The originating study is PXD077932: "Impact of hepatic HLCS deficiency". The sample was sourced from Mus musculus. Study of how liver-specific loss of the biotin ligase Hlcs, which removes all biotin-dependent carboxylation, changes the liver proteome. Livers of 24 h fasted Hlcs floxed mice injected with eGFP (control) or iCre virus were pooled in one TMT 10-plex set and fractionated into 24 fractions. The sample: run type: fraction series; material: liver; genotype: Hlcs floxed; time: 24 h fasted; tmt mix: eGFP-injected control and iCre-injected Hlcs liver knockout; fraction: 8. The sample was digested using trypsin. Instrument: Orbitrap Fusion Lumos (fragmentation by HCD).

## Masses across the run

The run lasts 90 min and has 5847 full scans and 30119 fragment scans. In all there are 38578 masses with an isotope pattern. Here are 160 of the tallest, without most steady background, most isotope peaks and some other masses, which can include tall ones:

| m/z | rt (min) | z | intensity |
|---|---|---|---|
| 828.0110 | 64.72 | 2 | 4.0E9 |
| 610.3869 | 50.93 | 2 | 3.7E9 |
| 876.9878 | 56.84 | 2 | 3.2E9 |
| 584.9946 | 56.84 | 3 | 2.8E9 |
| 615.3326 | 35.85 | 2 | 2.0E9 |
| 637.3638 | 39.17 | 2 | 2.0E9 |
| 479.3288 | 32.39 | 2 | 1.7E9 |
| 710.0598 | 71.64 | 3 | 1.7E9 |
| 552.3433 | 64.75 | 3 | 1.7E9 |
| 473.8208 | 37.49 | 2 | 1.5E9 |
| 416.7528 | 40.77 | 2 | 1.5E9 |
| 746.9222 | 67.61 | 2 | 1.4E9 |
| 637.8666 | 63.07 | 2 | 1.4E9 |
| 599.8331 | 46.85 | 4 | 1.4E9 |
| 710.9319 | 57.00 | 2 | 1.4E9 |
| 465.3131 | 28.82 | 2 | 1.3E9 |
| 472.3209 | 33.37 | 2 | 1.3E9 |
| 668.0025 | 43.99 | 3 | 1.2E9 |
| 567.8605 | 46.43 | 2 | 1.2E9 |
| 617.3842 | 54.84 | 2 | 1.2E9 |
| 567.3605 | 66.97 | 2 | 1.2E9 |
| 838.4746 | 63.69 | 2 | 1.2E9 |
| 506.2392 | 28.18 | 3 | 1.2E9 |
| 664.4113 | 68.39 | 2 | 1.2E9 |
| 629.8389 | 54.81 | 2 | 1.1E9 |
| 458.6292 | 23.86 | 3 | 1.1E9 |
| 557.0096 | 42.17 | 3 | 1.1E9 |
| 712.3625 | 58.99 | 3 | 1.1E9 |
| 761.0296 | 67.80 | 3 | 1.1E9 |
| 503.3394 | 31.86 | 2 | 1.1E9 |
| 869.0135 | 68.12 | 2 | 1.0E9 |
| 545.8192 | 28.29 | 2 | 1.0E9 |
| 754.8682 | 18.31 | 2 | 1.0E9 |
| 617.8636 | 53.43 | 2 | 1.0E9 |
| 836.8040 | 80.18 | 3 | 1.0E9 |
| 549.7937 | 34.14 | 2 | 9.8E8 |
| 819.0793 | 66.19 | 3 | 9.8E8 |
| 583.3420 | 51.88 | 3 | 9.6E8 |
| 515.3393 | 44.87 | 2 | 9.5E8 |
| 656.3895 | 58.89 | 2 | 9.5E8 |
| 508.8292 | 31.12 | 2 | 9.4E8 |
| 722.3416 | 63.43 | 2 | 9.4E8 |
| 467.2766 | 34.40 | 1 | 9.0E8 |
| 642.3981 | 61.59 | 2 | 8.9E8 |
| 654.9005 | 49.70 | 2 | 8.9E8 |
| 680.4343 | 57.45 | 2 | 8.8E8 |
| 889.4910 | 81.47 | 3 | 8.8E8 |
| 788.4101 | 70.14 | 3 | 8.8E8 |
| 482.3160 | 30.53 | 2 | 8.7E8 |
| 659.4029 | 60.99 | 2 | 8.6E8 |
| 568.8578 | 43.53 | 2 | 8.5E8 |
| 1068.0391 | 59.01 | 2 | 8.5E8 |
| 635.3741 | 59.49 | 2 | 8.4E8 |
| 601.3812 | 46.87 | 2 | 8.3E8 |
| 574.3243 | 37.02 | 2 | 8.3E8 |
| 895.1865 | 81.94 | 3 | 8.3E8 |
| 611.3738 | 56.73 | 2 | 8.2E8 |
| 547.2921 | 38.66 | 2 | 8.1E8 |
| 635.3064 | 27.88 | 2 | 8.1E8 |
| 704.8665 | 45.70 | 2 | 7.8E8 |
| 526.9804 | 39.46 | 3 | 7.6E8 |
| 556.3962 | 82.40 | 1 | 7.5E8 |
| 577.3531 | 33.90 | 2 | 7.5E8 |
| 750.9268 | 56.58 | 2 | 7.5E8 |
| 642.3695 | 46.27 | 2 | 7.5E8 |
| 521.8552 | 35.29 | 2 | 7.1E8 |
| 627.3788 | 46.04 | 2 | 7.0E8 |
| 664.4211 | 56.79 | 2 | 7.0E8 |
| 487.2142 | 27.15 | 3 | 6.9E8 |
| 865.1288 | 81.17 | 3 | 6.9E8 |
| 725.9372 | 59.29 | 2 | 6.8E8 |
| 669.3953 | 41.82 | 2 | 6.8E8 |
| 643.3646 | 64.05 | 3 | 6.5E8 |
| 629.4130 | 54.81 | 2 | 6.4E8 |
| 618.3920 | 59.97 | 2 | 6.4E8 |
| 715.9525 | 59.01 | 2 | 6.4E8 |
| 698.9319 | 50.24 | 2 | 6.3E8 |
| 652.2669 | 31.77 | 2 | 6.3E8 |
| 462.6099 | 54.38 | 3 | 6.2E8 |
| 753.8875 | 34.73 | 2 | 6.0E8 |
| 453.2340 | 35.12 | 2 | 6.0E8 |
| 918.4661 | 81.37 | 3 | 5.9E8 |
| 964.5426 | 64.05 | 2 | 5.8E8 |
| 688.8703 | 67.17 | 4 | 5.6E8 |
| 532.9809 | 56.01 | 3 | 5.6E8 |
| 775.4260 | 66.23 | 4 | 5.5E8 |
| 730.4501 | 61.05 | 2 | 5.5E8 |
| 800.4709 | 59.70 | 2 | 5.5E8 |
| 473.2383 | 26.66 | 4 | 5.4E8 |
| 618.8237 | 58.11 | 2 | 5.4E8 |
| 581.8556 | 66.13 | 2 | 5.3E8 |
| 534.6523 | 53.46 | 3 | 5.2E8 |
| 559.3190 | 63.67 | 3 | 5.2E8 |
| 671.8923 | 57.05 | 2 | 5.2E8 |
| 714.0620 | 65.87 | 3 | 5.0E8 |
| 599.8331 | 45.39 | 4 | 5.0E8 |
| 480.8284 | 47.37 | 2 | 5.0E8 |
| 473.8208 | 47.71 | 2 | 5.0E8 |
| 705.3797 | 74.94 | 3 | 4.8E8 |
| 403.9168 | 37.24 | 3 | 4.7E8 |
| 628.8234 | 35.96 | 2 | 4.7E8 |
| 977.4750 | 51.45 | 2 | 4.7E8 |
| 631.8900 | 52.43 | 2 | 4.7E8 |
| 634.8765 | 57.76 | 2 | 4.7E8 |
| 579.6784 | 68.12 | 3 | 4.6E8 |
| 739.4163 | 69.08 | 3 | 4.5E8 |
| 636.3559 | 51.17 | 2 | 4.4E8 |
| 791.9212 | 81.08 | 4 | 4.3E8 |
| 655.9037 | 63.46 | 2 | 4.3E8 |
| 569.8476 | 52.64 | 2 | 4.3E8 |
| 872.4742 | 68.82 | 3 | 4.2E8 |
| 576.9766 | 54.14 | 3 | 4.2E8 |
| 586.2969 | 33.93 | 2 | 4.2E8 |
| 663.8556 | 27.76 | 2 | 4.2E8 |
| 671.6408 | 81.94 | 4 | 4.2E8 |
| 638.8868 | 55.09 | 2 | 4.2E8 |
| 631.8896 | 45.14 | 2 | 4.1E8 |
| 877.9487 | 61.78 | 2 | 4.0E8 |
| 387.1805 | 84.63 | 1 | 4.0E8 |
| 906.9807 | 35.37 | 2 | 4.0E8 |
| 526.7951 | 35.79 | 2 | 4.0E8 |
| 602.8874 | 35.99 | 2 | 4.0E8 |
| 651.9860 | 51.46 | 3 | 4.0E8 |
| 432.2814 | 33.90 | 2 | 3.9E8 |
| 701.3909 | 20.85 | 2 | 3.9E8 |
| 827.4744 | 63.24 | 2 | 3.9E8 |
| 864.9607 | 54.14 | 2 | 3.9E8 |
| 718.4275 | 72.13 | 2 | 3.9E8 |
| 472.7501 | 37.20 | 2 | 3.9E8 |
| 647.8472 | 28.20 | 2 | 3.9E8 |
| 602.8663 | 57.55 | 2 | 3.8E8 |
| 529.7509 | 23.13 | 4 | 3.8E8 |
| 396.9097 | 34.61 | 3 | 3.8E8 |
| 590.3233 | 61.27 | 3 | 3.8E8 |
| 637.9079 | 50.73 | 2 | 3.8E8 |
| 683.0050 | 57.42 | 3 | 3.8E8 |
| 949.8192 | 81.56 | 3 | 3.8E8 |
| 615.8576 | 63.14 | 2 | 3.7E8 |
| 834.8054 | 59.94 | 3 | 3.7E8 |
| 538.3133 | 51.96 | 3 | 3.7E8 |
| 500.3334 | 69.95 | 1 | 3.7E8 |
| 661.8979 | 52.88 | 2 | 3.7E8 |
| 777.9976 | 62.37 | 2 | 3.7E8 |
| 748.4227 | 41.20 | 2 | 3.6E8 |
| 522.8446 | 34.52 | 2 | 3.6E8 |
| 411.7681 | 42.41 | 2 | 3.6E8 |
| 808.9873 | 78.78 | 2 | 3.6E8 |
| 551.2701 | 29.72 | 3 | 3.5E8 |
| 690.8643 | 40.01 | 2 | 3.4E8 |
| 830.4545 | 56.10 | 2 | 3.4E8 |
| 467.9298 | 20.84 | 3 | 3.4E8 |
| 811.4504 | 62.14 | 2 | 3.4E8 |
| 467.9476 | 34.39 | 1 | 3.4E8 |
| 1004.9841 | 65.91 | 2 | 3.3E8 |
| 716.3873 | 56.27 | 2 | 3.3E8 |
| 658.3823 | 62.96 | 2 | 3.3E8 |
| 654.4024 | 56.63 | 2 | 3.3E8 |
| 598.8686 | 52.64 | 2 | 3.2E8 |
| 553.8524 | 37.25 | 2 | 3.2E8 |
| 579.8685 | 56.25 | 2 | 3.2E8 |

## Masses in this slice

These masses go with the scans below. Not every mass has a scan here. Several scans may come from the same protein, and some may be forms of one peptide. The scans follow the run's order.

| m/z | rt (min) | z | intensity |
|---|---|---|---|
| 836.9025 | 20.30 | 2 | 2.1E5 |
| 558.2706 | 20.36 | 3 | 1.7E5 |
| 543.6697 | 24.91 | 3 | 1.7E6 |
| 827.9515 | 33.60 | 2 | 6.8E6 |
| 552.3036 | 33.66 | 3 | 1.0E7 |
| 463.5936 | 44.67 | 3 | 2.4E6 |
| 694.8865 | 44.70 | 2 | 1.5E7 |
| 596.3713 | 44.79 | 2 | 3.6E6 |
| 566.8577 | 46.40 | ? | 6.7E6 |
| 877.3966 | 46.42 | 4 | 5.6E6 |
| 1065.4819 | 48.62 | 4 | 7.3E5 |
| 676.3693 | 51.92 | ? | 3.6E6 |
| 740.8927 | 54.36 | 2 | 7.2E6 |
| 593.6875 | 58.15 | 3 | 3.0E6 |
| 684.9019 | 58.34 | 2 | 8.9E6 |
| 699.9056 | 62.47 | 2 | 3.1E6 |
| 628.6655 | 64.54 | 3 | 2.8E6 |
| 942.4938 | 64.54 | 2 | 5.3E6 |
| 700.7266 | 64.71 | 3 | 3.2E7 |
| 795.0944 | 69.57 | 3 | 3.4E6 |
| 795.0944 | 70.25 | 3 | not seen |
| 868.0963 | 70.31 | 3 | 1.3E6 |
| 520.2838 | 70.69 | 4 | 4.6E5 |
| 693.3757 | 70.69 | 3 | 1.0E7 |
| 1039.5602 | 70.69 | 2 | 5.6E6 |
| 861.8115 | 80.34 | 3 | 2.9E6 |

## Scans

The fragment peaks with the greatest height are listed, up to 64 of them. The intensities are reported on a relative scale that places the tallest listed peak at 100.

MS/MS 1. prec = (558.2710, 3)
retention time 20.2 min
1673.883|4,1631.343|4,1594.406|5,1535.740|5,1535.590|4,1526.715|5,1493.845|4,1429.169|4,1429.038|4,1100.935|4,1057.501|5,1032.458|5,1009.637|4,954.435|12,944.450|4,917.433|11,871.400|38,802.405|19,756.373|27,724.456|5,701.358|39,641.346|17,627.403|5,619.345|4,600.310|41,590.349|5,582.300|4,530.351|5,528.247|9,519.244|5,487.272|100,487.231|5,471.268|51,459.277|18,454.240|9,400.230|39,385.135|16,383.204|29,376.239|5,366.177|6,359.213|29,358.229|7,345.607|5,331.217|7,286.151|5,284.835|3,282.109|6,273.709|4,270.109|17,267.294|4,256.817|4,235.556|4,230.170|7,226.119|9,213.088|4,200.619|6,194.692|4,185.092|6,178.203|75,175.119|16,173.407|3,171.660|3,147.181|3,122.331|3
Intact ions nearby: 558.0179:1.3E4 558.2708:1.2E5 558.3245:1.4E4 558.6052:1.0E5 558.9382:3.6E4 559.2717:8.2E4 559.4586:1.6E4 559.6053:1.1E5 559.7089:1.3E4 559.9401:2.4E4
Peptide candidates:
#1 [TMT6plex]-EQPGDDTTEAPQR: 0.99
Protein: Protein OS-9 (Os9, Q8K2C7)
Ions assigned: 175.119 is y1, 400.230 is y3, 200.619 is y3++, 471.268 is y4, 600.310 is y5, 701.358 is y6, 802.405 is y7, 917.433 is y8, 1032.458 is y9, 359.213 is b1, 487.272 is b2, 641.346 is b4, 756.373 is b5, 871.400 is b6, 286.151 is y2-NH3, 383.204 is y3-NH3, 454.240 is y4-NH3, 582.300 is y5-H2O, 954.435 is b7-H2O, 331.217 is a1, 459.277 is a2, 226.119 is internal-QP, 270.109 is internal-PGD, 385.135 is internal-PGDD, 230.170 is whole tag

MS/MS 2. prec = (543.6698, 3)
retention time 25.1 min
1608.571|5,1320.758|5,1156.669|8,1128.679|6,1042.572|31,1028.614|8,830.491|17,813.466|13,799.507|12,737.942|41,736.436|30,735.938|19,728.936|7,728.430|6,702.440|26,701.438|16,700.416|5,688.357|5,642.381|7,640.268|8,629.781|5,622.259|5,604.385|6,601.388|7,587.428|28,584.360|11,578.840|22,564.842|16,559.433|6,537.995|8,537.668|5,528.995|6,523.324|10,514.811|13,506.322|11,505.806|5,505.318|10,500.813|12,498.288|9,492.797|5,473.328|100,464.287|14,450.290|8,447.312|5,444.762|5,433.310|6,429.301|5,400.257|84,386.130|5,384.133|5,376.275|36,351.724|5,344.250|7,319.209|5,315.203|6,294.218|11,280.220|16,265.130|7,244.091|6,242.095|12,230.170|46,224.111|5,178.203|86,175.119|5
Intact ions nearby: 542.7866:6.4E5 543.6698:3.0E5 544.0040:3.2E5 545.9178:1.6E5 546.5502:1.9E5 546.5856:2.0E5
Peptide candidates:
#1 [TMT6plex]-K[TMT6plex]PDQTQPK[TMT6plex]: 0.99
Protein: 1-aminocyclopropane-1-carboxylate synthase-like protein 1 (Accs, A2AIG8)
Ions assigned: 376.275 is y1, 473.328 is y2, 601.388 is y3, 702.440 is y4, 351.724 is y4++, 830.491 is y5, 1042.572 is y7, 587.428 is b1, 294.218 is b1++, 799.507 is b3, 400.257 is b3++, 464.287 is b4++, 1028.614 is b5, 514.811 is b5++, 1156.669 is b6, 578.840 is b6++, 584.360 is y3-NH3, 813.466 is y5-NH3, 505.806 is b5-H2O++, 559.433 is a1, 1128.679 is a6, 537.668 is p-H2O+++, 537.995 is p-NH3+++, 244.091 is internal-DQ, 230.170 is whole tag

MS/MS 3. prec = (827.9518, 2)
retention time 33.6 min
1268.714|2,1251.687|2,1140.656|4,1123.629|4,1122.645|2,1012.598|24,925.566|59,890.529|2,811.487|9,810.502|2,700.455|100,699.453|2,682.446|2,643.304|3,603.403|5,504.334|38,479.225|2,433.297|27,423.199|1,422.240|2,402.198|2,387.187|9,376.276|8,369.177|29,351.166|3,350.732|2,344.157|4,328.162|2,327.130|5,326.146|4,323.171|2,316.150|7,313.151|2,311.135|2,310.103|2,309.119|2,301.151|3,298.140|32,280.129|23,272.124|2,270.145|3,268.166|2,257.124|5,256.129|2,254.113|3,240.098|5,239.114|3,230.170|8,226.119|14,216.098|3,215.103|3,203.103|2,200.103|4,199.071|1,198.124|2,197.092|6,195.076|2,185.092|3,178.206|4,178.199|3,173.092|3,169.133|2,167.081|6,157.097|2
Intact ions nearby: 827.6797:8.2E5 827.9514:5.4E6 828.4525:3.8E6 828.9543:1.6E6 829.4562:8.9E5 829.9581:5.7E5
Peptide candidates:
#1 [Acetyl]-ATTAQQSPQPVAGK[TMT6plex]: 0.99
Protein: THUMP domain-containing protein 1 (Thumpd1, Q99J36)
Ions assigned: 376.276 is y1, 433.297 is y2, 504.334 is y3, 603.403 is y4, 700.455 is y5, 925.566 is y7, 1012.598 is y8, 1140.656 is y9, 1268.714 is y10, 215.103 is b2, 316.150 is b3, 387.187 is b4, 643.304 is b6, 811.487 is y6-NH3, 1122.645 is y9-H2O, 1123.629 is y9-NH3, 1251.687 is y10-NH3, 197.092 is b2-H2O, 298.140 is b3-H2O, 369.177 is b4-H2O, 157.097 is internal-SP-CO, 167.081 is internal-SP-H2O, 173.092 is internal-TA, 185.092 is internal-SP, 198.124 is internal-PQ-CO, 200.103 is internal-AQ, 203.103 is internal-TT, 216.098 is internal-QS, 226.119 is internal-PQ, 257.124 is internal-QQ, 268.166 is internal-PVA, 301.151 is internal-TAQ, 313.151 is internal-QSP, 323.171 is internal-PQP, 326.146 is internal-QQS-H2O, 328.162 is internal-AQQ, 344.157 is internal-QQS, 402.198 is internal-TTAQ, 422.240 is internal-PQPV, 230.170 is whole tag

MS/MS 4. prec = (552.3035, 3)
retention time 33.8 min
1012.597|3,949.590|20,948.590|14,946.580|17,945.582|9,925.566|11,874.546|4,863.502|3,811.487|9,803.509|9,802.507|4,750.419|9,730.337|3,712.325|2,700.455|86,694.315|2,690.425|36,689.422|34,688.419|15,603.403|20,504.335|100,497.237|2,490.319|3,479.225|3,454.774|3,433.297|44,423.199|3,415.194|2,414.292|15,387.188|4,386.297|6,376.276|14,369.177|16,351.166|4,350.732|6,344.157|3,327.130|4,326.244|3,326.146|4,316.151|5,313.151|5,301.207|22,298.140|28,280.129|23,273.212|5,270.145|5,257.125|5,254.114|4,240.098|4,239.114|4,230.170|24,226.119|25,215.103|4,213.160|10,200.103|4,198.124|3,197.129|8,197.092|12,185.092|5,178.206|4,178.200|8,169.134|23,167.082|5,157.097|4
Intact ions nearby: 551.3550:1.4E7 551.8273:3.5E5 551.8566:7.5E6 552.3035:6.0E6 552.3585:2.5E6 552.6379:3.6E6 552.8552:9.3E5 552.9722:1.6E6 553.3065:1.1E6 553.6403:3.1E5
Same neutral mass as scan 3, at another charge and at about the same time. The peaks in common include that scan's b4, y1, y2, y3, y4, y5, y7 and y8.
Peptide candidates:
#1 [Acetyl]-ATTAQQSPQPVAGK[TMT6plex]: 0.99
Protein: THUMP domain-containing protein 1 (Thumpd1, Q99J36)
Ions assigned: 376.276 is y1, 433.297 is y2, 504.335 is y3, 603.403 is y4, 700.455 is y5, 350.732 is y5++, 925.566 is y7, 1012.597 is y8, 215.103 is b2, 316.151 is b3, 387.188 is b4, 730.337 is b7, 811.487 is y6-NH3, 454.774 is y7-NH3++, 197.092 is b2-H2O, 298.140 is b3-H2O, 369.177 is b4-H2O, 497.237 is b5-H2O, 712.325 is b7-H2O, 157.097 is internal-SP-CO, 167.082 is internal-SP-H2O, 169.134 is internal-PV-CO, 185.092 is internal-SP, 197.129 is internal-PV, 198.124 is internal-PQ-CO, 200.103 is internal-AQ, 226.119 is internal-PQ, 257.125 is internal-QQ, 313.151 is internal-QSP, 326.146 is internal-QQS-H2O, 344.157 is internal-QQS, 415.194 is internal-AQQS, 230.170 is whole tag

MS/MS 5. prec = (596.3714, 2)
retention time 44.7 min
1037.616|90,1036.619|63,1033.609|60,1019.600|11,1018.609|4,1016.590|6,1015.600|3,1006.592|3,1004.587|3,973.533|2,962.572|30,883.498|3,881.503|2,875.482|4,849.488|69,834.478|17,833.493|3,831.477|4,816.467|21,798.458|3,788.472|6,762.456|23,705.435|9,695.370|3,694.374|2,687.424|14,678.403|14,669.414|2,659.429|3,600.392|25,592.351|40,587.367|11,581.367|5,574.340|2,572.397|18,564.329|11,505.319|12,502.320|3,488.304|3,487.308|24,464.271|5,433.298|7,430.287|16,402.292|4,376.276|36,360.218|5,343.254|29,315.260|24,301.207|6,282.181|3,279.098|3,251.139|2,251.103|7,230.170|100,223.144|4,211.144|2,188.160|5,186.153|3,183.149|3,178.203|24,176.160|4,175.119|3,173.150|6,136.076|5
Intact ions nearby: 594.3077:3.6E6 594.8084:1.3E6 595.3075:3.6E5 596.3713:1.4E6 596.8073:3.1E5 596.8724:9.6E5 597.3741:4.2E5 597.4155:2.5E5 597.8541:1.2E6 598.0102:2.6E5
Peptide candidates:
#1 [TMT6plex]-LSGISEK[TMT6plex]: 0.50
#2 [TMT6plex]-ISGLSEK[TMT6plex]: 0.50
I/L variants: identical fragment masses.
Protein: F-BAR domain only protein 2 (Fcho2, Q3UQN2) (or a close relative)
Ions assigned (best match): 376.276 is y1, 505.319 is y2, 592.351 is y3, 705.435 is y4, 762.456 is y5, 849.488 is y6, 343.254 is b1, 430.287 is b2, 487.308 is b3, 600.392 is b4, 687.424 is b5, 816.467 is b6, 574.340 is y3-H2O, 831.477 is y6-H2O, 669.414 is b5-H2O, 798.458 is b6-H2O, 315.260 is a1, 402.292 is a2, 572.397 is a4, 659.429 is a5, 788.472 is a6, 587.367 is p-H2O++, 230.170 is whole tag

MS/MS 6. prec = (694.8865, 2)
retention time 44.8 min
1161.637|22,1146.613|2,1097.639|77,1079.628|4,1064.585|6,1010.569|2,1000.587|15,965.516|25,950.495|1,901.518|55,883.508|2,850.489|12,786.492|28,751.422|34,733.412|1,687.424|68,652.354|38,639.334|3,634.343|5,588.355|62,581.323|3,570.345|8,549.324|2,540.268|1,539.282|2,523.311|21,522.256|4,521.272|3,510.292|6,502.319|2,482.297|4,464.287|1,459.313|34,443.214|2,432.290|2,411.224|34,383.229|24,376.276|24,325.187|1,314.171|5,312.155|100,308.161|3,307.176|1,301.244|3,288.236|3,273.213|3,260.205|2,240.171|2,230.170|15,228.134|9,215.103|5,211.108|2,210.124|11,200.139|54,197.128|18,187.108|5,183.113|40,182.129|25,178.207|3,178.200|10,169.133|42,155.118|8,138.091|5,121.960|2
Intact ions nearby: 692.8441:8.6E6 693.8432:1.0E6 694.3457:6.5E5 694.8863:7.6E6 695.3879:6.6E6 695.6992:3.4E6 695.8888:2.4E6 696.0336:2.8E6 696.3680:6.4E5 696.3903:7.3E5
Peptide candidates:
#1 QVPVDVVEM[Oxidation]K[TMT6plex]: 0.99
Protein: Eukaryotic translation initiation factor 3 subunit B (Eif3b, Q8JZQ9)
Ions assigned: 376.276 is y1, 523.311 is y2, 652.354 is y3, 751.422 is y4, 850.489 is y5, 965.516 is y6, 1064.585 is y7, 1161.637 is y8, 581.323 is y8++, 228.134 is b2, 325.187 is b3, 539.282 is b5, 459.313 is y2-CH4SO, 588.355 is y3-CH4SO, 634.343 is y3-H2O, 687.424 is y4-CH4SO, 733.412 is y4-H2O, 786.492 is y5-CH4SO, 901.518 is y6-CH4SO, 1000.587 is y7-CH4SO, 1097.639 is y8-CH4SO, 549.324 is y8-CH4SO++, 210.124 is b2-H2O, 211.108 is b2-NH3, 307.176 is b3-H2O, 308.161 is b3-NH3, 521.272 is b5-H2O, 522.256 is b5-NH3, 200.139 is a2, 312.155 is internal-PVD, 314.171 is internal-VDV, 411.224 is internal-VPVD, 443.214 is internal-DVVE, 510.292 is internal-PVDVV, 639.334 is internal-PVDVVE, 230.170 is whole tag

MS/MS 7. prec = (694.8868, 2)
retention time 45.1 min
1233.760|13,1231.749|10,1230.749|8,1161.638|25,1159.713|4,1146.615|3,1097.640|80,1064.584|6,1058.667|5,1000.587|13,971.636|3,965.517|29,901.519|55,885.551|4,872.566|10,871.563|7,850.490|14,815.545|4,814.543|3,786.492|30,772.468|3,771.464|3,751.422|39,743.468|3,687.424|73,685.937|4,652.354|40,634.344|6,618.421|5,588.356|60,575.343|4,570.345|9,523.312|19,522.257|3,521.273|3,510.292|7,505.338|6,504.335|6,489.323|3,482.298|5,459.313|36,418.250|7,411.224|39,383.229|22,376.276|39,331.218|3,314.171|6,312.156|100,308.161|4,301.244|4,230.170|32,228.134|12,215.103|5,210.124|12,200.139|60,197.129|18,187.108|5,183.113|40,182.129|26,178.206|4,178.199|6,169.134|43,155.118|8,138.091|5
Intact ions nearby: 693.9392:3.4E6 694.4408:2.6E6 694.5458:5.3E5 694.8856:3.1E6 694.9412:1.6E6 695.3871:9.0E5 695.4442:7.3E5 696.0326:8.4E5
The same precursor as scan 6 and at about the same time. Recurring here: that scan's y1, y2, y3, y4, y5, y6, y7 and y8.
Peptide candidates:
#1 QVPVDVVEM[Oxidation]K[TMT6plex]: 0.99
Protein: Eukaryotic translation initiation factor 3 subunit B (Eif3b, Q8JZQ9)
Ions assigned: 376.276 is y1, 523.312 is y2, 652.354 is y3, 751.422 is y4, 850.490 is y5, 965.517 is y6, 1064.584 is y7, 1161.638 is y8, 228.134 is b2, 459.313 is y2-CH4SO, 588.356 is y3-CH4SO, 634.344 is y3-H2O, 687.424 is y4-CH4SO, 786.492 is y5-CH4SO, 901.519 is y6-CH4SO, 1000.587 is y7-CH4SO, 1097.640 is y8-CH4SO, 210.124 is b2-H2O, 308.161 is b3-NH3, 521.273 is b5-H2O, 522.257 is b5-NH3, 200.139 is a2, 312.156 is internal-PVD, 314.171 is internal-VDV, 411.224 is internal-VPVD, 510.292 is internal-PVDVV, 230.170 is whole tag

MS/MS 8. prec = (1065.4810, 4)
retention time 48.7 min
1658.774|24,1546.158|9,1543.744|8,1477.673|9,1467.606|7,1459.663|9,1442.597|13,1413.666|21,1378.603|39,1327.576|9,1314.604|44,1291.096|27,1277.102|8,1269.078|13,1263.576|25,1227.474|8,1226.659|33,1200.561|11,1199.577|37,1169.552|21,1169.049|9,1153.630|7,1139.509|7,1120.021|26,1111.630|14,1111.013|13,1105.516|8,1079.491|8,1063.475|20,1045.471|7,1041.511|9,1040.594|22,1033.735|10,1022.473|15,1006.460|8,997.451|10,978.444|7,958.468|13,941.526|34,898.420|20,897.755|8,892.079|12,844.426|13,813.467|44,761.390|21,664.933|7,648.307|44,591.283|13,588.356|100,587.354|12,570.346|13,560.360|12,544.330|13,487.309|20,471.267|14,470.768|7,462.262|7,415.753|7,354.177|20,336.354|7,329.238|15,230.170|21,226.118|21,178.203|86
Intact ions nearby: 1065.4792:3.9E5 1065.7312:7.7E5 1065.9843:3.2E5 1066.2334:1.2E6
Peptide candidates:
#1 [TMT6plex]-VGTTPQQVADSDDDHSEGGLVENHVDGTM[Oxidation]NM[Oxidation]LGGGSSAGR: 0.99
Protein: Insulin-like growth factor-binding protein 2 (Igfbp2, P47877)
Ions assigned: 591.283 is y7, 648.307 is y8, 761.390 is y9, 1022.473 is y11, 1327.576 is y14, 1442.597 is y15, 329.238 is b1, 487.309 is b3, 588.356 is b4, 813.467 is b6, 941.526 is b7, 1040.594 is b8, 1111.630 is b9, 1226.659 is b10, 1543.744 is b13, 1658.774 is b14, 898.420 is b15++, 1006.460 is b17++, 1063.475 is b19++, 1120.021 is b20++, 1169.552 is b21++, 1291.096 is b23++, 844.426 is y10-CH4SO, 958.468 is y11-CH4SO, 1263.576 is y14-CH4SO, 1378.603 is y15-CH4SO, 1477.673 is y16-CH4SO, 570.346 is b4-H2O, 997.451 is b17-H2O++, 1111.013 is b20-H2O++, 560.360 is a4, 226.118 is internal-PQ, 354.177 is internal-PQQ, 230.170 is whole tag

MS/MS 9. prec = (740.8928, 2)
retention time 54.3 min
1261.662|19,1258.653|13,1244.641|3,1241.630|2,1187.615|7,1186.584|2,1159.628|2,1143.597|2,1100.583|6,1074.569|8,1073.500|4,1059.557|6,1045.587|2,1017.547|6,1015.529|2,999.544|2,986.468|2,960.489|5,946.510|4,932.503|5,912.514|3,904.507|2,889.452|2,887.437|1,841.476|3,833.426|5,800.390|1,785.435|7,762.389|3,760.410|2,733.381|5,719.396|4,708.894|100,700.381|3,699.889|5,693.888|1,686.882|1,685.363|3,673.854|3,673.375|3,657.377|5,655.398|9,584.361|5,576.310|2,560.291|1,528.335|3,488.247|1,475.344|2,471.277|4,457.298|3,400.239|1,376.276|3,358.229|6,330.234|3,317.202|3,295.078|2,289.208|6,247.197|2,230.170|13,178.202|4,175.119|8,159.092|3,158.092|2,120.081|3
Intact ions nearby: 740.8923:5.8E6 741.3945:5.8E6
Peptide candidates:
#1 [TMT6plex]-SM[Oxidation]ALAWASSGVR: 0.90
Protein: Peroxisomal trans-2-enoyl-CoA reductase (Pecr, Q99MZ7)
Ions assigned: 175.119 is y1, 576.310 is y6, 762.389 is y7, 833.426 is y8, 946.510 is y9, 1017.547 is y10, 317.202 is b1, 719.396 is b5, 158.092 is y1-NH3, 488.247 is y5-NH3, 999.544 is y10-H2O, 1100.583 is y11-CH4SO, 400.239 is b2-CH4SO, 471.277 is b3-CH4SO, 584.361 is b4-CH4SO, 655.398 is b5-CH4SO, 841.476 is b6-CH4SO, 912.514 is b7-CH4SO, 1143.597 is b10-CH4SO, 289.208 is a1, 708.894 is p-CH4SO++, 159.092 is immonium W, 230.170 is whole tag
Further peaks fit a co-eluting peptide: [TMT6plex]-QVAEQFLNM[Oxidation]R (2+, m/z 740.89): 457.298 is b2, 528.335 is b3, 657.377 is b4, 785.435 is b5, 932.503 is b6, 1045.587 is b7, 1159.628 is b8

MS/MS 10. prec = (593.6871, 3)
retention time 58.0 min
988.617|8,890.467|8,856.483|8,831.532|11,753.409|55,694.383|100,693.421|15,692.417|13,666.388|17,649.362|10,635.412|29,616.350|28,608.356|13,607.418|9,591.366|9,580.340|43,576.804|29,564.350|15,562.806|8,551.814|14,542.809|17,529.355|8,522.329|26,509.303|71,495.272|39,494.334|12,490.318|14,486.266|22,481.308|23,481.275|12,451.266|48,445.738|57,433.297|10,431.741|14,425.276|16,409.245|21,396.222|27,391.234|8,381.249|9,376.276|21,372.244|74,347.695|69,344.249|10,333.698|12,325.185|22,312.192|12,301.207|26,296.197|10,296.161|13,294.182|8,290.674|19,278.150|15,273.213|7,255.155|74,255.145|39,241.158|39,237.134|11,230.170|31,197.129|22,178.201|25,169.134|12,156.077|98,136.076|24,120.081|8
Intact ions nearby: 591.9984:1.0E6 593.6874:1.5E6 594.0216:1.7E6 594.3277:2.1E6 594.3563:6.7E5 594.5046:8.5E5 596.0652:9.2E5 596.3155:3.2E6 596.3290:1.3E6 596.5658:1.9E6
Peptide candidates:
#1 [TMT6plex]-AAHANPPTLLLPVVH: 0.99
Protein: Mannosyl-oligosaccharide glucosidase (Mogs, Q80UM7)
Ions assigned: 156.077 is y1, 255.145 is y2, 451.266 is y4, 564.350 is y5, 988.617 is y9, 301.207 is b1, 372.244 is b2, 509.303 is b3, 255.155 is b3++, 580.340 is b4, 290.674 is b4++, 694.383 is b5, 347.695 is b5++, 396.222 is b6++, 495.272 is b8++, 551.814 is b9++, 608.356 is b10++, 237.134 is y2-H2O, 486.266 is b8-H2O++, 542.809 is b9-H2O++, 273.213 is a1, 344.249 is a2, 481.308 is a3, 666.388 is a5, 169.134 is internal-PV-CO, 197.129 is internal-PV, 278.150 is internal-PPT-H2O, 294.182 is internal-PTL-H2O, 296.161 is internal-PPT, 296.197 is internal-PVV, 312.192 is internal-PTL, 409.245 is internal-PPTL, 425.276 is internal-PTLL, 522.329 is internal-PPTLL, 635.412 is internal-PPTLLL, 230.170 is whole tag

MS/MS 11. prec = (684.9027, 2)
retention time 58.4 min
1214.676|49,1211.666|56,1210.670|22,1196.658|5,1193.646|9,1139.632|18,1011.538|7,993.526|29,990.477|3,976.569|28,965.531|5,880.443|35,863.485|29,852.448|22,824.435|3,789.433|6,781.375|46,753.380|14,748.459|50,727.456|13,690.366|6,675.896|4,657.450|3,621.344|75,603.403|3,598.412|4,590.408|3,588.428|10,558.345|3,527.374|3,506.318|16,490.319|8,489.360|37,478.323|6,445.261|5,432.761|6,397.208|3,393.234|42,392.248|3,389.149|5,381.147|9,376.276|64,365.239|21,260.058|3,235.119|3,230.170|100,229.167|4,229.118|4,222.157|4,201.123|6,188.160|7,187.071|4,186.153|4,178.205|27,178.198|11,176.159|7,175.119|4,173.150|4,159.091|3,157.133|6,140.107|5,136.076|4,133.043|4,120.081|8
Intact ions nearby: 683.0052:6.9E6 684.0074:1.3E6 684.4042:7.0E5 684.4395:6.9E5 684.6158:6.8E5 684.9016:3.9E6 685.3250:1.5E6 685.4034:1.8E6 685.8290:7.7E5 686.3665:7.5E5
Peptide candidates:
#1 [TMT6plex]-YLDC[Carbamidomethyl]VIK[TMT6plex]: 0.99
Protein: Cytochrome P450 4V2 (Cyp4v2, Q9DBW0) (or a close relative)
Ions assigned: 376.276 is y1, 489.360 is y2, 588.428 is y3, 748.459 is y4, 863.485 is y5, 976.569 is y6, 393.234 is b1, 506.318 is b2, 621.344 is b3, 781.375 is b4, 880.443 is b5, 993.526 is b6, 365.239 is a1, 478.323 is a2, 753.380 is a4, 852.448 is a5, 965.531 is a6, 675.896 is p-H2O++, 201.123 is internal-LD-CO, 229.118 is internal-LD, 389.149 is internal-LDC[Carbamidomethyl], 133.043 is immonium C(cam), 136.076 is immonium Y, 230.170 is whole tag

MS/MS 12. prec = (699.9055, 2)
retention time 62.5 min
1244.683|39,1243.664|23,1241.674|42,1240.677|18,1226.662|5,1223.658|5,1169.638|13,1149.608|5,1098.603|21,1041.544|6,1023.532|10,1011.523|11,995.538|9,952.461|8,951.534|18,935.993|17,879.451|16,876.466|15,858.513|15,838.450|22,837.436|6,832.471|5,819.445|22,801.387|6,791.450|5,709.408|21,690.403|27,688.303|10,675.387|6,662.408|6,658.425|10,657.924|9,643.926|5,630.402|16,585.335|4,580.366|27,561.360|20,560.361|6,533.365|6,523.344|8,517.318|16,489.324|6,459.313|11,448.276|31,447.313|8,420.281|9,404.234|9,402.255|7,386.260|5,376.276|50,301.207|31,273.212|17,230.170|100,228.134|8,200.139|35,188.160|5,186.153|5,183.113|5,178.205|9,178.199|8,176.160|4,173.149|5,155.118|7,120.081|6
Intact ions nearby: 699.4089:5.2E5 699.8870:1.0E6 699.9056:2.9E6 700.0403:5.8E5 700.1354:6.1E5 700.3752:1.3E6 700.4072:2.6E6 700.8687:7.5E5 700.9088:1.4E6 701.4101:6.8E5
Peptide candidates:
#1 [TMT6plex]-AFLEEGFK[TMT6plex]: 0.99
Protein: Guanylate-binding protein 6 (Gbp6, A0A0G2JDV3)
Ions assigned: 376.276 is y1, 523.344 is y2, 580.366 is y3, 709.408 is y4, 838.450 is y5, 951.534 is y6, 1098.603 is y7, 301.207 is b1, 448.276 is b2, 561.360 is b3, 690.403 is b4, 819.445 is b5, 876.466 is b6, 1023.532 is b7, 273.212 is a1, 420.281 is a2, 533.365 is a3, 662.408 is a4, 791.450 is a5, 995.538 is a7, 120.081 is immonium F, 230.170 is whole tag

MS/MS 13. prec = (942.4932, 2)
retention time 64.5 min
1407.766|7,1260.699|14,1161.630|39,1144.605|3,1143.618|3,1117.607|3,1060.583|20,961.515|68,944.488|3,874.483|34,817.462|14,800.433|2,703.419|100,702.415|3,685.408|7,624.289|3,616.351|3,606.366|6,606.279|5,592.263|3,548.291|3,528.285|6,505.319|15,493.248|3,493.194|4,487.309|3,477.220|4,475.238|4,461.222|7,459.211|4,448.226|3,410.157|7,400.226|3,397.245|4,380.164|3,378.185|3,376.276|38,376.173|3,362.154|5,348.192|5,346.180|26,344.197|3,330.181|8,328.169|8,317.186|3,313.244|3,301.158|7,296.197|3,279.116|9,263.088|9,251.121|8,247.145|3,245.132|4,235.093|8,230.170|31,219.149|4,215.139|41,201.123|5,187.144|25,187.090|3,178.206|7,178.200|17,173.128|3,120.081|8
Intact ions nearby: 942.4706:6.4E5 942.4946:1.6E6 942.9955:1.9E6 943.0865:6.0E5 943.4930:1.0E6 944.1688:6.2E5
Peptide candidates:
#1 TLMMFVTVSGNPTEK[TMT6plex]: 0.99
Protein: LRP chaperone MESD (Mesd, Q9ERE7)
Ions assigned: 376.276 is y1, 505.319 is y2, 606.366 is y3, 703.419 is y4, 817.462 is y5, 874.483 is y6, 961.515 is y7, 1060.583 is y8, 1161.630 is y9, 1260.699 is y10, 1407.766 is y11, 215.139 is b2, 346.180 is b3, 477.220 is b4, 624.289 is b5, 487.309 is y2-H2O, 685.408 is y4-H2O, 800.433 is y5-NH3, 944.488 is y7-NH3, 1143.618 is y9-H2O, 1144.605 is y9-NH3, 328.169 is b3-H2O, 459.211 is b4-H2O, 606.279 is b5-H2O, 187.144 is a2, 173.128 is internal-VT-CO, 201.123 is internal-VT, 219.149 is internal-FV-CO, 235.093 is internal-MM-CO, 245.132 is internal-LM, 247.145 is internal-FV, 251.121 is internal-MF-CO, 263.088 is internal-MM, 279.116 is internal-MF, 330.181 is internal-FVT-H2O, 348.192 is internal-FVT, 376.173 is internal-LMM, 378.185 is internal-MFV, 410.157 is internal-MMF, 120.081 is immonium F, 230.170 is whole tag

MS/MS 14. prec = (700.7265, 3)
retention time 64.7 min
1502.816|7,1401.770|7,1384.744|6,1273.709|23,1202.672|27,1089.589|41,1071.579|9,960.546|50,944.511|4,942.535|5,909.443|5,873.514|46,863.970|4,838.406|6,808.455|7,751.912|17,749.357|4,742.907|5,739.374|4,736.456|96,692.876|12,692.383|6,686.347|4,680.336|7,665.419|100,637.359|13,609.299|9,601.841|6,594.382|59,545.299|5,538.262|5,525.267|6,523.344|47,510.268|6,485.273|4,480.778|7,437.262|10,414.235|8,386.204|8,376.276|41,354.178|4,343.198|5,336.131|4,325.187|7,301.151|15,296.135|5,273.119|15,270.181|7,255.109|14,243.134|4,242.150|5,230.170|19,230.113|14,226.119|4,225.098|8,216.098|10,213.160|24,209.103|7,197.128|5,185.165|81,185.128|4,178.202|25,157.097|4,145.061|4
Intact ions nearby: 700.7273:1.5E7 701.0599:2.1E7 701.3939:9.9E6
Peptide candidates:
#1 LVGSQLTQALESHAAAFK[TMT6plex]: 0.99
Protein: Mannosyl-oligosaccharide glucosidase (Mogs, Q80UM7)
Ions assigned: 376.276 is y1, 523.344 is y2, 594.382 is y3, 665.419 is y4, 736.456 is y5, 873.514 is y6, 437.262 is y6++, 960.546 is y7, 480.778 is y7++, 1089.589 is y8, 545.299 is y8++, 1202.672 is y9, 601.841 is y9++, 1273.709 is y10, 637.359 is y10++, 1401.770 is y11, 1502.816 is y12, 751.912 is y12++, 808.455 is y13++, 944.511 is y16++, 213.160 is b2, 270.181 is b3, 485.273 is b5, 942.535 is y7-H2O, 1071.579 is y8-H2O, 1384.744 is y11-NH3, 692.383 is y11-H2O++, 692.876 is y11-NH3++, 742.907 is y12-H2O++, 863.970 is y14-NH3++, 185.165 is a2, 145.061 is internal-GS, 157.097 is internal-VG, 185.128 is internal-AL, 209.103 is internal-HA, 216.098 is internal-SQ, 225.098 is internal-SH, 230.113 is internal-TQ, 242.150 is internal-QL, 243.134 is internal-LE, 255.109 is internal-GSQ-H2O, 273.119 is internal-GSQ, 296.135 is internal-SHA, 301.151 is internal-TQA, 325.187 is internal-QLT-H2O, 343.198 is internal-QLT, 386.204 is internal-GSQL, 414.235 is internal-LTQA, 230.170 is whole tag

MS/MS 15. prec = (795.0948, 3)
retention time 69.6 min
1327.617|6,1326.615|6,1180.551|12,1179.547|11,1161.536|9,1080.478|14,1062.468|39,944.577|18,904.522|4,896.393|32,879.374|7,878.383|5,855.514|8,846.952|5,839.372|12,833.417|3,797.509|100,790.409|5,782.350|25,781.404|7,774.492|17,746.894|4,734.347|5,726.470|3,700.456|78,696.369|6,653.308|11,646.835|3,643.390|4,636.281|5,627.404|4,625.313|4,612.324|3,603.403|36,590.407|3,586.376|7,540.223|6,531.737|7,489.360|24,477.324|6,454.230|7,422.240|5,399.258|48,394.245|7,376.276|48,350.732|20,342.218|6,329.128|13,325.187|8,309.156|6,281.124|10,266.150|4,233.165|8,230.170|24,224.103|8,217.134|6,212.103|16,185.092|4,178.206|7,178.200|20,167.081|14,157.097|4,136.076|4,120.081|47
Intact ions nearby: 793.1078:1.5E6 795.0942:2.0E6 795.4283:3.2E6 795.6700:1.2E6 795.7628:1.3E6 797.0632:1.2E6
Peptide candidates:
#1 C[Carbamidomethyl]PAPNLEGGPSVFIFPPNIK[TMT6plex]: 0.99
Protein: Immunoglobulin heavy constant gamma 2B (Ighg2b, P01867)
Ions assigned: 376.276 is y1, 489.360 is y2, 603.403 is y3, 700.456 is y4, 350.732 is y4++, 797.509 is y5, 399.258 is y5++, 944.577 is y6, 329.128 is b3, 540.223 is b5, 653.308 is b6, 782.350 is b7, 839.372 is b8, 896.393 is b9, 1080.478 is b11, 1179.547 is b12, 1326.615 is b13, 586.376 is y3-NH3, 342.218 is y4-NH3++, 636.281 is b6-NH3, 878.383 is b9-H2O, 879.374 is b9-NH3, 1062.468 is b11-H2O, 1161.536 is b12-H2O, 625.313 is a6, 157.097 is internal-PS-CO, 167.081 is internal-PS-H2O, 185.092 is internal-PS, 212.103 is internal-PN, 266.150 is internal-PAP, 309.156 is internal-PPN, 325.187 is internal-PNL, 422.240 is internal-PPNI, 454.230 is internal-PNLE, 120.081 is immonium F, 230.170 is whole tag, 1180.551 is b12 iso1, 1327.617 is b13 iso1

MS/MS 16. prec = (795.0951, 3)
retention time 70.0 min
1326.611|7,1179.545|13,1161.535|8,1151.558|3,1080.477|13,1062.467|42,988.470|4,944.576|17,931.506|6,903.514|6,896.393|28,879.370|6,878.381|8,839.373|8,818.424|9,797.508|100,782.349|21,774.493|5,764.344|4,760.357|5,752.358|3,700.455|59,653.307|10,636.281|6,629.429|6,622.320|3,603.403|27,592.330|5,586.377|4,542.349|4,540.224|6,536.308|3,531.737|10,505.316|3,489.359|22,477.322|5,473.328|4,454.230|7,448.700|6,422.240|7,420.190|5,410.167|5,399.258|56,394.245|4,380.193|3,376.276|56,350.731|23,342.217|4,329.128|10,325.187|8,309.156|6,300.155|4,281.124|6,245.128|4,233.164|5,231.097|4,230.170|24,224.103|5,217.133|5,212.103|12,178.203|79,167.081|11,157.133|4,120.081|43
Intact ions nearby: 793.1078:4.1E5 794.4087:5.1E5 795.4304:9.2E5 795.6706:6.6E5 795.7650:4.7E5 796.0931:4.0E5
The same precursor as scan 15 and at about the same time. Shared peaks include scan 15's y1, y2, y3, y4, y4++, y5, y5++ and y6.
Peptide candidates:
#1 C[Carbamidomethyl]PAPNLEGGPSVFIFPPNIK[TMT6plex]: 0.99
Protein: Immunoglobulin heavy constant gamma 2B (Ighg2b, P01867)
Ions assigned: 376.276 is y1, 489.359 is y2, 603.403 is y3, 700.455 is y4, 350.731 is y4++, 797.508 is y5, 399.258 is y5++, 944.576 is y6, 329.128 is b3, 540.224 is b5, 653.307 is b6, 782.349 is b7, 839.373 is b8, 896.393 is b9, 1080.477 is b11, 1179.545 is b12, 1326.611 is b13, 586.377 is y3-NH3, 342.217 is y4-NH3++, 636.281 is b6-NH3, 764.344 is b7-H2O, 878.381 is b9-H2O, 879.370 is b9-NH3, 1062.467 is b11-H2O, 1161.535 is b12-H2O, 1151.558 is a12, 212.103 is internal-PN, 217.133 is internal-FP-CO, 245.128 is internal-FP, 300.155 is internal-LEG, 309.156 is internal-PPN, 325.187 is internal-PNL, 380.193 is internal-PAPN, 422.240 is internal-PPNI, 454.230 is internal-PNLE, 622.320 is internal-PAPNLE, 120.081 is immonium F, 230.170 is whole tag

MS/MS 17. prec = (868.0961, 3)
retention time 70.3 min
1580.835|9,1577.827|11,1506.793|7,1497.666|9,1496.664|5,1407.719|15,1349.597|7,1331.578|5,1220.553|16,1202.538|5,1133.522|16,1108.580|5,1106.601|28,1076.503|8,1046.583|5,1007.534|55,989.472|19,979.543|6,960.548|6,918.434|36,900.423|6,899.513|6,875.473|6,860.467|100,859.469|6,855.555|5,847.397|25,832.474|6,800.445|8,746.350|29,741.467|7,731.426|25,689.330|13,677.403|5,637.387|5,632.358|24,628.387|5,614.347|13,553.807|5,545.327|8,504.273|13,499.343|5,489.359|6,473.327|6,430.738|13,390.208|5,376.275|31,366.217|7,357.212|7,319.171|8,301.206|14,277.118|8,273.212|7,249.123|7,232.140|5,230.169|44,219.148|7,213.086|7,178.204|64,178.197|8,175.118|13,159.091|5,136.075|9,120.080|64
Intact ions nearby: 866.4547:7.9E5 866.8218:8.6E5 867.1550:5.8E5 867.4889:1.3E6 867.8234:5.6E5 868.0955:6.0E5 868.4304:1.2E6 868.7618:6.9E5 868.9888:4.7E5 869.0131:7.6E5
Peptide candidates:
#1 [TMT6plex]-APFSVEFVFESGSAATGGNQASGR: 0.99
Protein: Mannosyl-oligosaccharide glucosidase (Mogs, Q80UM7)
Ions assigned: 175.118 is y1, 232.140 is y2, 319.171 is y3, 390.208 is y4, 689.330 is y7, 746.350 is y8, 847.397 is y9, 918.434 is y10, 989.472 is y11, 1076.503 is y12, 1133.522 is y13, 1220.553 is y14, 1349.597 is y15, 1496.664 is y16, 301.206 is b1, 545.327 is b3, 632.358 is b4, 731.426 is b5, 860.467 is b6, 1007.534 is b7, 1106.601 is b8, 900.423 is y10-H2O, 1202.538 is y14-H2O, 1331.578 is y15-H2O, 614.347 is b4-H2O, 273.212 is a1, 832.474 is a6, 979.543 is a7, 249.123 is internal-EF-CO, 277.118 is internal-EF, 120.080 is immonium F, 230.169 is whole tag, 1497.666 is y16 iso1

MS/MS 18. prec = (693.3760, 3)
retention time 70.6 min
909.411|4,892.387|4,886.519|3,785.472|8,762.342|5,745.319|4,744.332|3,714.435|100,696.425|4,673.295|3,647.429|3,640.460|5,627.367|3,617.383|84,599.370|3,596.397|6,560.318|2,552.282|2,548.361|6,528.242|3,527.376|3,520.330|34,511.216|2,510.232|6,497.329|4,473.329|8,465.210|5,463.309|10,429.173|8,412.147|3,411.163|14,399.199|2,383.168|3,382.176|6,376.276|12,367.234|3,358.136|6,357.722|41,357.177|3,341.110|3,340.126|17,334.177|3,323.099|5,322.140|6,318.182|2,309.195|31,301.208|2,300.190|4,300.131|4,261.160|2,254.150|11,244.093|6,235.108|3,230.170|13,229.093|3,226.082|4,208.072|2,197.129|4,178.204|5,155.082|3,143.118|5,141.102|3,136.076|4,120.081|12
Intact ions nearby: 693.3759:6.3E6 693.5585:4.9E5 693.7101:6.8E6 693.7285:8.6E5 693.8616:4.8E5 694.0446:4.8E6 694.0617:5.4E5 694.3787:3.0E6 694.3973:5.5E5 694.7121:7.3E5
Peptide candidates:
#1 ENNAVYAFLGLTAPPGSK[TMT6plex]: 0.99
Protein: Adapter Sh3bgrl (Sh3bgrl, Q9JJU8)
Ions assigned: 376.276 is y1, 463.309 is y2, 520.330 is y3, 617.383 is y4, 309.195 is y4++, 714.435 is y5, 357.722 is y5++, 785.472 is y6, 886.519 is y7, 244.093 is b2, 358.136 is b3, 429.173 is b4, 528.242 is b5, 762.342 is b7, 909.411 is b8, 599.370 is y4-H2O, 300.190 is y4-H2O++, 696.425 is y5-H2O, 226.082 is b2-H2O, 340.126 is b3-H2O, 341.110 is b3-NH3, 411.163 is b4-H2O, 412.147 is b4-NH3, 510.232 is b5-H2O, 511.216 is b5-NH3, 673.295 is b6-H2O, 744.332 is b7-H2O, 745.319 is b7-NH3, 892.387 is b8-NH3, 155.082 is internal-PG, 229.093 is internal-NN, 235.108 is internal-YA, 261.160 is internal-FL, 300.131 is internal-NNA, 318.182 is internal-FLG, 334.177 is internal-AVY, 382.176 is internal-YAF, 399.199 is internal-NNAV, 120.081 is immonium F, 136.076 is immonium Y, 230.170 is whole tag

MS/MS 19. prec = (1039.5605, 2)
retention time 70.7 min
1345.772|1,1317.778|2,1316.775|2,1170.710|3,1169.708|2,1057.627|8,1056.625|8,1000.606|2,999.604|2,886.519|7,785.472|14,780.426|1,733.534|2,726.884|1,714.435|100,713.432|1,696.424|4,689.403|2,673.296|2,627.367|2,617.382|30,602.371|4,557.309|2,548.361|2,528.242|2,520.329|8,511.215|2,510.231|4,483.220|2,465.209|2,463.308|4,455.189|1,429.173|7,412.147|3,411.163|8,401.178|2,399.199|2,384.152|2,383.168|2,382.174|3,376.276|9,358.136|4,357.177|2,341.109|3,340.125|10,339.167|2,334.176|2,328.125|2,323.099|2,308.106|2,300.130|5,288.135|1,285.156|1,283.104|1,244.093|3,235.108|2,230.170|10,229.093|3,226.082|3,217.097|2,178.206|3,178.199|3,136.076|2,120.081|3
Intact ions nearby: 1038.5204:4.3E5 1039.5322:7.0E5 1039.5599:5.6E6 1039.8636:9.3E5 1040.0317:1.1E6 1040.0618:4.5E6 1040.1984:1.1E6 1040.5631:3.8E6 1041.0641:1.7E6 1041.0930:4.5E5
Same neutral mass as scan 18, in a different charge state and at about the same time. Recurring here: scan 18's b5, y1, y2, y3, y4, y5, y6 and y7.
Peptide candidates:
#1 ENNAVYAFLGLTAPPGSK[TMT6plex]: 0.99
Protein: Adapter Sh3bgrl (Sh3bgrl, Q9JJU8)
Ions assigned: 376.276 is y1, 463.308 is y2, 520.329 is y3, 617.382 is y4, 714.435 is y5, 785.472 is y6, 886.519 is y7, 999.604 is y8, 1056.625 is y9, 1169.708 is y10, 1316.775 is y11, 244.093 is b2, 358.136 is b3, 429.173 is b4, 528.242 is b5, 696.424 is y5-H2O, 226.082 is b2-H2O, 340.125 is b3-H2O, 341.109 is b3-NH3, 411.163 is b4-H2O, 412.147 is b4-NH3, 510.231 is b5-H2O, 511.215 is b5-NH3, 673.296 is b6-H2O, 401.178 is a4, 229.093 is internal-NN, 235.108 is internal-YA, 285.156 is internal-NAV, 300.130 is internal-NNA, 334.176 is internal-AVY, 339.167 is internal-PPGS, 382.174 is internal-YAF, 399.199 is internal-NNAV, 120.081 is immonium F, 136.076 is immonium Y, 230.170 is whole tag, 1000.606 is y8 iso1, 1057.627 is y9 iso1, 1170.710 is y10 iso1, 1317.778 is y11 iso1

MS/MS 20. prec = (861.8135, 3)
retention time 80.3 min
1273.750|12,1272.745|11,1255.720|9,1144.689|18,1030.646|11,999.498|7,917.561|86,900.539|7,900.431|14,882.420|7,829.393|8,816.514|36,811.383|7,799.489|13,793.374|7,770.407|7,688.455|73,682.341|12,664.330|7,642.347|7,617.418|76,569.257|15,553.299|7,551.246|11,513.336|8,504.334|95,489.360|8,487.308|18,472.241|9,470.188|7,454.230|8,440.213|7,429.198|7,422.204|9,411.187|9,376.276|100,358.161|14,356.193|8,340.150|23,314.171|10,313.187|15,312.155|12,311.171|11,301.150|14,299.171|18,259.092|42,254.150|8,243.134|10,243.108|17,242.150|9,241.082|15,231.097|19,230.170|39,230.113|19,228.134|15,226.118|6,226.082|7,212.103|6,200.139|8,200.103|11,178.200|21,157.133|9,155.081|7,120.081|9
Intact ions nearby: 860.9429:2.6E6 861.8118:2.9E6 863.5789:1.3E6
Peptide candidates:
#1 EEVAGTLEAVQAIQNITQALQK[TMT6plex]: 0.99
Protein: F-BAR domain only protein 2 (Fcho2, Q3UQN2)
Ions assigned: 376.276 is y1, 504.334 is y2, 617.418 is y3, 688.455 is y4, 816.514 is y5, 917.561 is y6, 1030.646 is y7, 1144.689 is y8, 1272.745 is y9, 259.092 is b2, 358.161 is b3, 429.198 is b4, 829.393 is b8, 900.431 is b9, 999.498 is b10, 487.308 is y2-NH3, 799.489 is y5-NH3, 900.539 is y6-NH3, 1255.720 is y9-NH3, 241.082 is b2-H2O, 340.150 is b3-H2O, 411.187 is b4-H2O, 569.257 is b6-H2O, 682.341 is b7-H2O, 811.383 is b8-H2O, 882.420 is b9-H2O, 231.097 is a2, 200.103 is internal-QA, 200.139 is internal-VQ-CO, 212.103 is internal-TQ-H2O, 228.134 is internal-VQ, 230.113 is internal-TQ, 242.150 is internal-IQ, 243.108 is internal-QN, 243.134 is internal-LE, 299.171 is internal-AVQ, 301.150 is internal-TQA, 313.187 is internal-QAI, 314.171 is internal-LEA, 356.193 is internal-IQN, 230.170 is whole tag, 1273.750 is y9 iso1

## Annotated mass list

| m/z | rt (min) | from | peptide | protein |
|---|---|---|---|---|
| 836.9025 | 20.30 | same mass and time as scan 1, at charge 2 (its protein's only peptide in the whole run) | [TMT6plex]-EQPGDDTTEAPQR | Os9 (rests on one peptide) |
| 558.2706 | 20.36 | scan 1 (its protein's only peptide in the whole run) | [TMT6plex]-EQPGDDTTEAPQR | Os9 (rests on one peptide) |
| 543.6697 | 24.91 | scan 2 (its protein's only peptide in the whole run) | [TMT6plex]-K[TMT6plex]PDQTQPK[TMT6plex] | Accs (rests on one peptide) |
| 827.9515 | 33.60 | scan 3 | [Acetyl]-ATTAQQSPQPVAGK[TMT6plex] | Thumpd1 |
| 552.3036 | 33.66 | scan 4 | [Acetyl]-ATTAQQSPQPVAGK[TMT6plex] | Thumpd1 |
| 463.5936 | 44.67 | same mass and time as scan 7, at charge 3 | QVPVDVVEM[Oxidation]K[TMT6plex] | Eif3b |
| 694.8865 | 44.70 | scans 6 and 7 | QVPVDVVEM[Oxidation]K[TMT6plex] | Eif3b |
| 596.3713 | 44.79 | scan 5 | [TMT6plex]-LSGISEK[TMT6plex] (I or L uncertain) | Fcho2 (or a close relative) |
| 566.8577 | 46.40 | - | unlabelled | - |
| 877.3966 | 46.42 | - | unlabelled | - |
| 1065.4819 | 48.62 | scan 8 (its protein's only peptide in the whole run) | [TMT6plex]-VGTTPQQVADSDDDHSEGGLVENHVDGTM[Oxidation]NM[Oxidation]LGGGSSAGR | Igfbp2 (rests on one peptide) |
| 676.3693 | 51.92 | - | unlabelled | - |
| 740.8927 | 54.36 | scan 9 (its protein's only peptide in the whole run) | [TMT6plex]-SM[Oxidation]ALAWASSGVR | Pecr (rests on one peptide) |
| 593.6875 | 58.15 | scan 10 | [TMT6plex]-AAHANPPTLLLPVVH | Mogs |
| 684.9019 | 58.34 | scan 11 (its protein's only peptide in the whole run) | [TMT6plex]-YLDC[Carbamidomethyl]VIK[TMT6plex] | Cyp4v2 (or a close relative) (rests on one peptide) |
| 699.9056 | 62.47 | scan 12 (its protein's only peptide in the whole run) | [TMT6plex]-AFLEEGFK[TMT6plex] | Gbp6 (rests on one peptide) |
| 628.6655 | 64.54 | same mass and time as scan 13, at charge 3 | TLMMFVTVSGNPTEK[TMT6plex] | Mesd |
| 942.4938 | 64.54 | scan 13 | TLMMFVTVSGNPTEK[TMT6plex] | Mesd |
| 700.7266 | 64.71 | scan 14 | LVGSQLTQALESHAAAFK[TMT6plex] | Mogs |
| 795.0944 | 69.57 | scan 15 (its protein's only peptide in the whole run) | C[Carbamidomethyl]PAPNLEGGPSVFIFPPNIK[TMT6plex] | Ighg2b (rests on one peptide) |
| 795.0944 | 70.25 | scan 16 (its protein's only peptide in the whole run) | C[Carbamidomethyl]PAPNLEGGPSVFIFPPNIK[TMT6plex] | Ighg2b (rests on one peptide) |
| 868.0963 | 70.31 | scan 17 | [TMT6plex]-APFSVEFVFESGSAATGGNQASGR | Mogs |
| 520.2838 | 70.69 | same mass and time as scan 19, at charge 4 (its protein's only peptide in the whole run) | ENNAVYAFLGLTAPPGSK[TMT6plex] | Sh3bgrl (rests on one peptide) |
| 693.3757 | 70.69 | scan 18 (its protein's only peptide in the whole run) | ENNAVYAFLGLTAPPGSK[TMT6plex] | Sh3bgrl (rests on one peptide) |
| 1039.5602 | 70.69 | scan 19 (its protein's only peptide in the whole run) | ENNAVYAFLGLTAPPGSK[TMT6plex] | Sh3bgrl (rests on one peptide) |
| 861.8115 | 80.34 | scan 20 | EEVAGTLEAVQAIQNITQALQK[TMT6plex] | Fcho2 |

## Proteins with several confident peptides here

- Scans 5 and 20: 2 peptides of F-BAR domain only protein 2 (Fcho2, Q3UQN2). These scans cover residues 117-138 and 737-743 of its 809 residues. 1 of the peptides could also come from a close relative.
- Scans 10, 14 and 17: 3 peptides of Mannosyl-oligosaccharide glucosidase (Mogs, Q80UM7). These scans cover residues 325-366 and 504-518 of its 834 residues.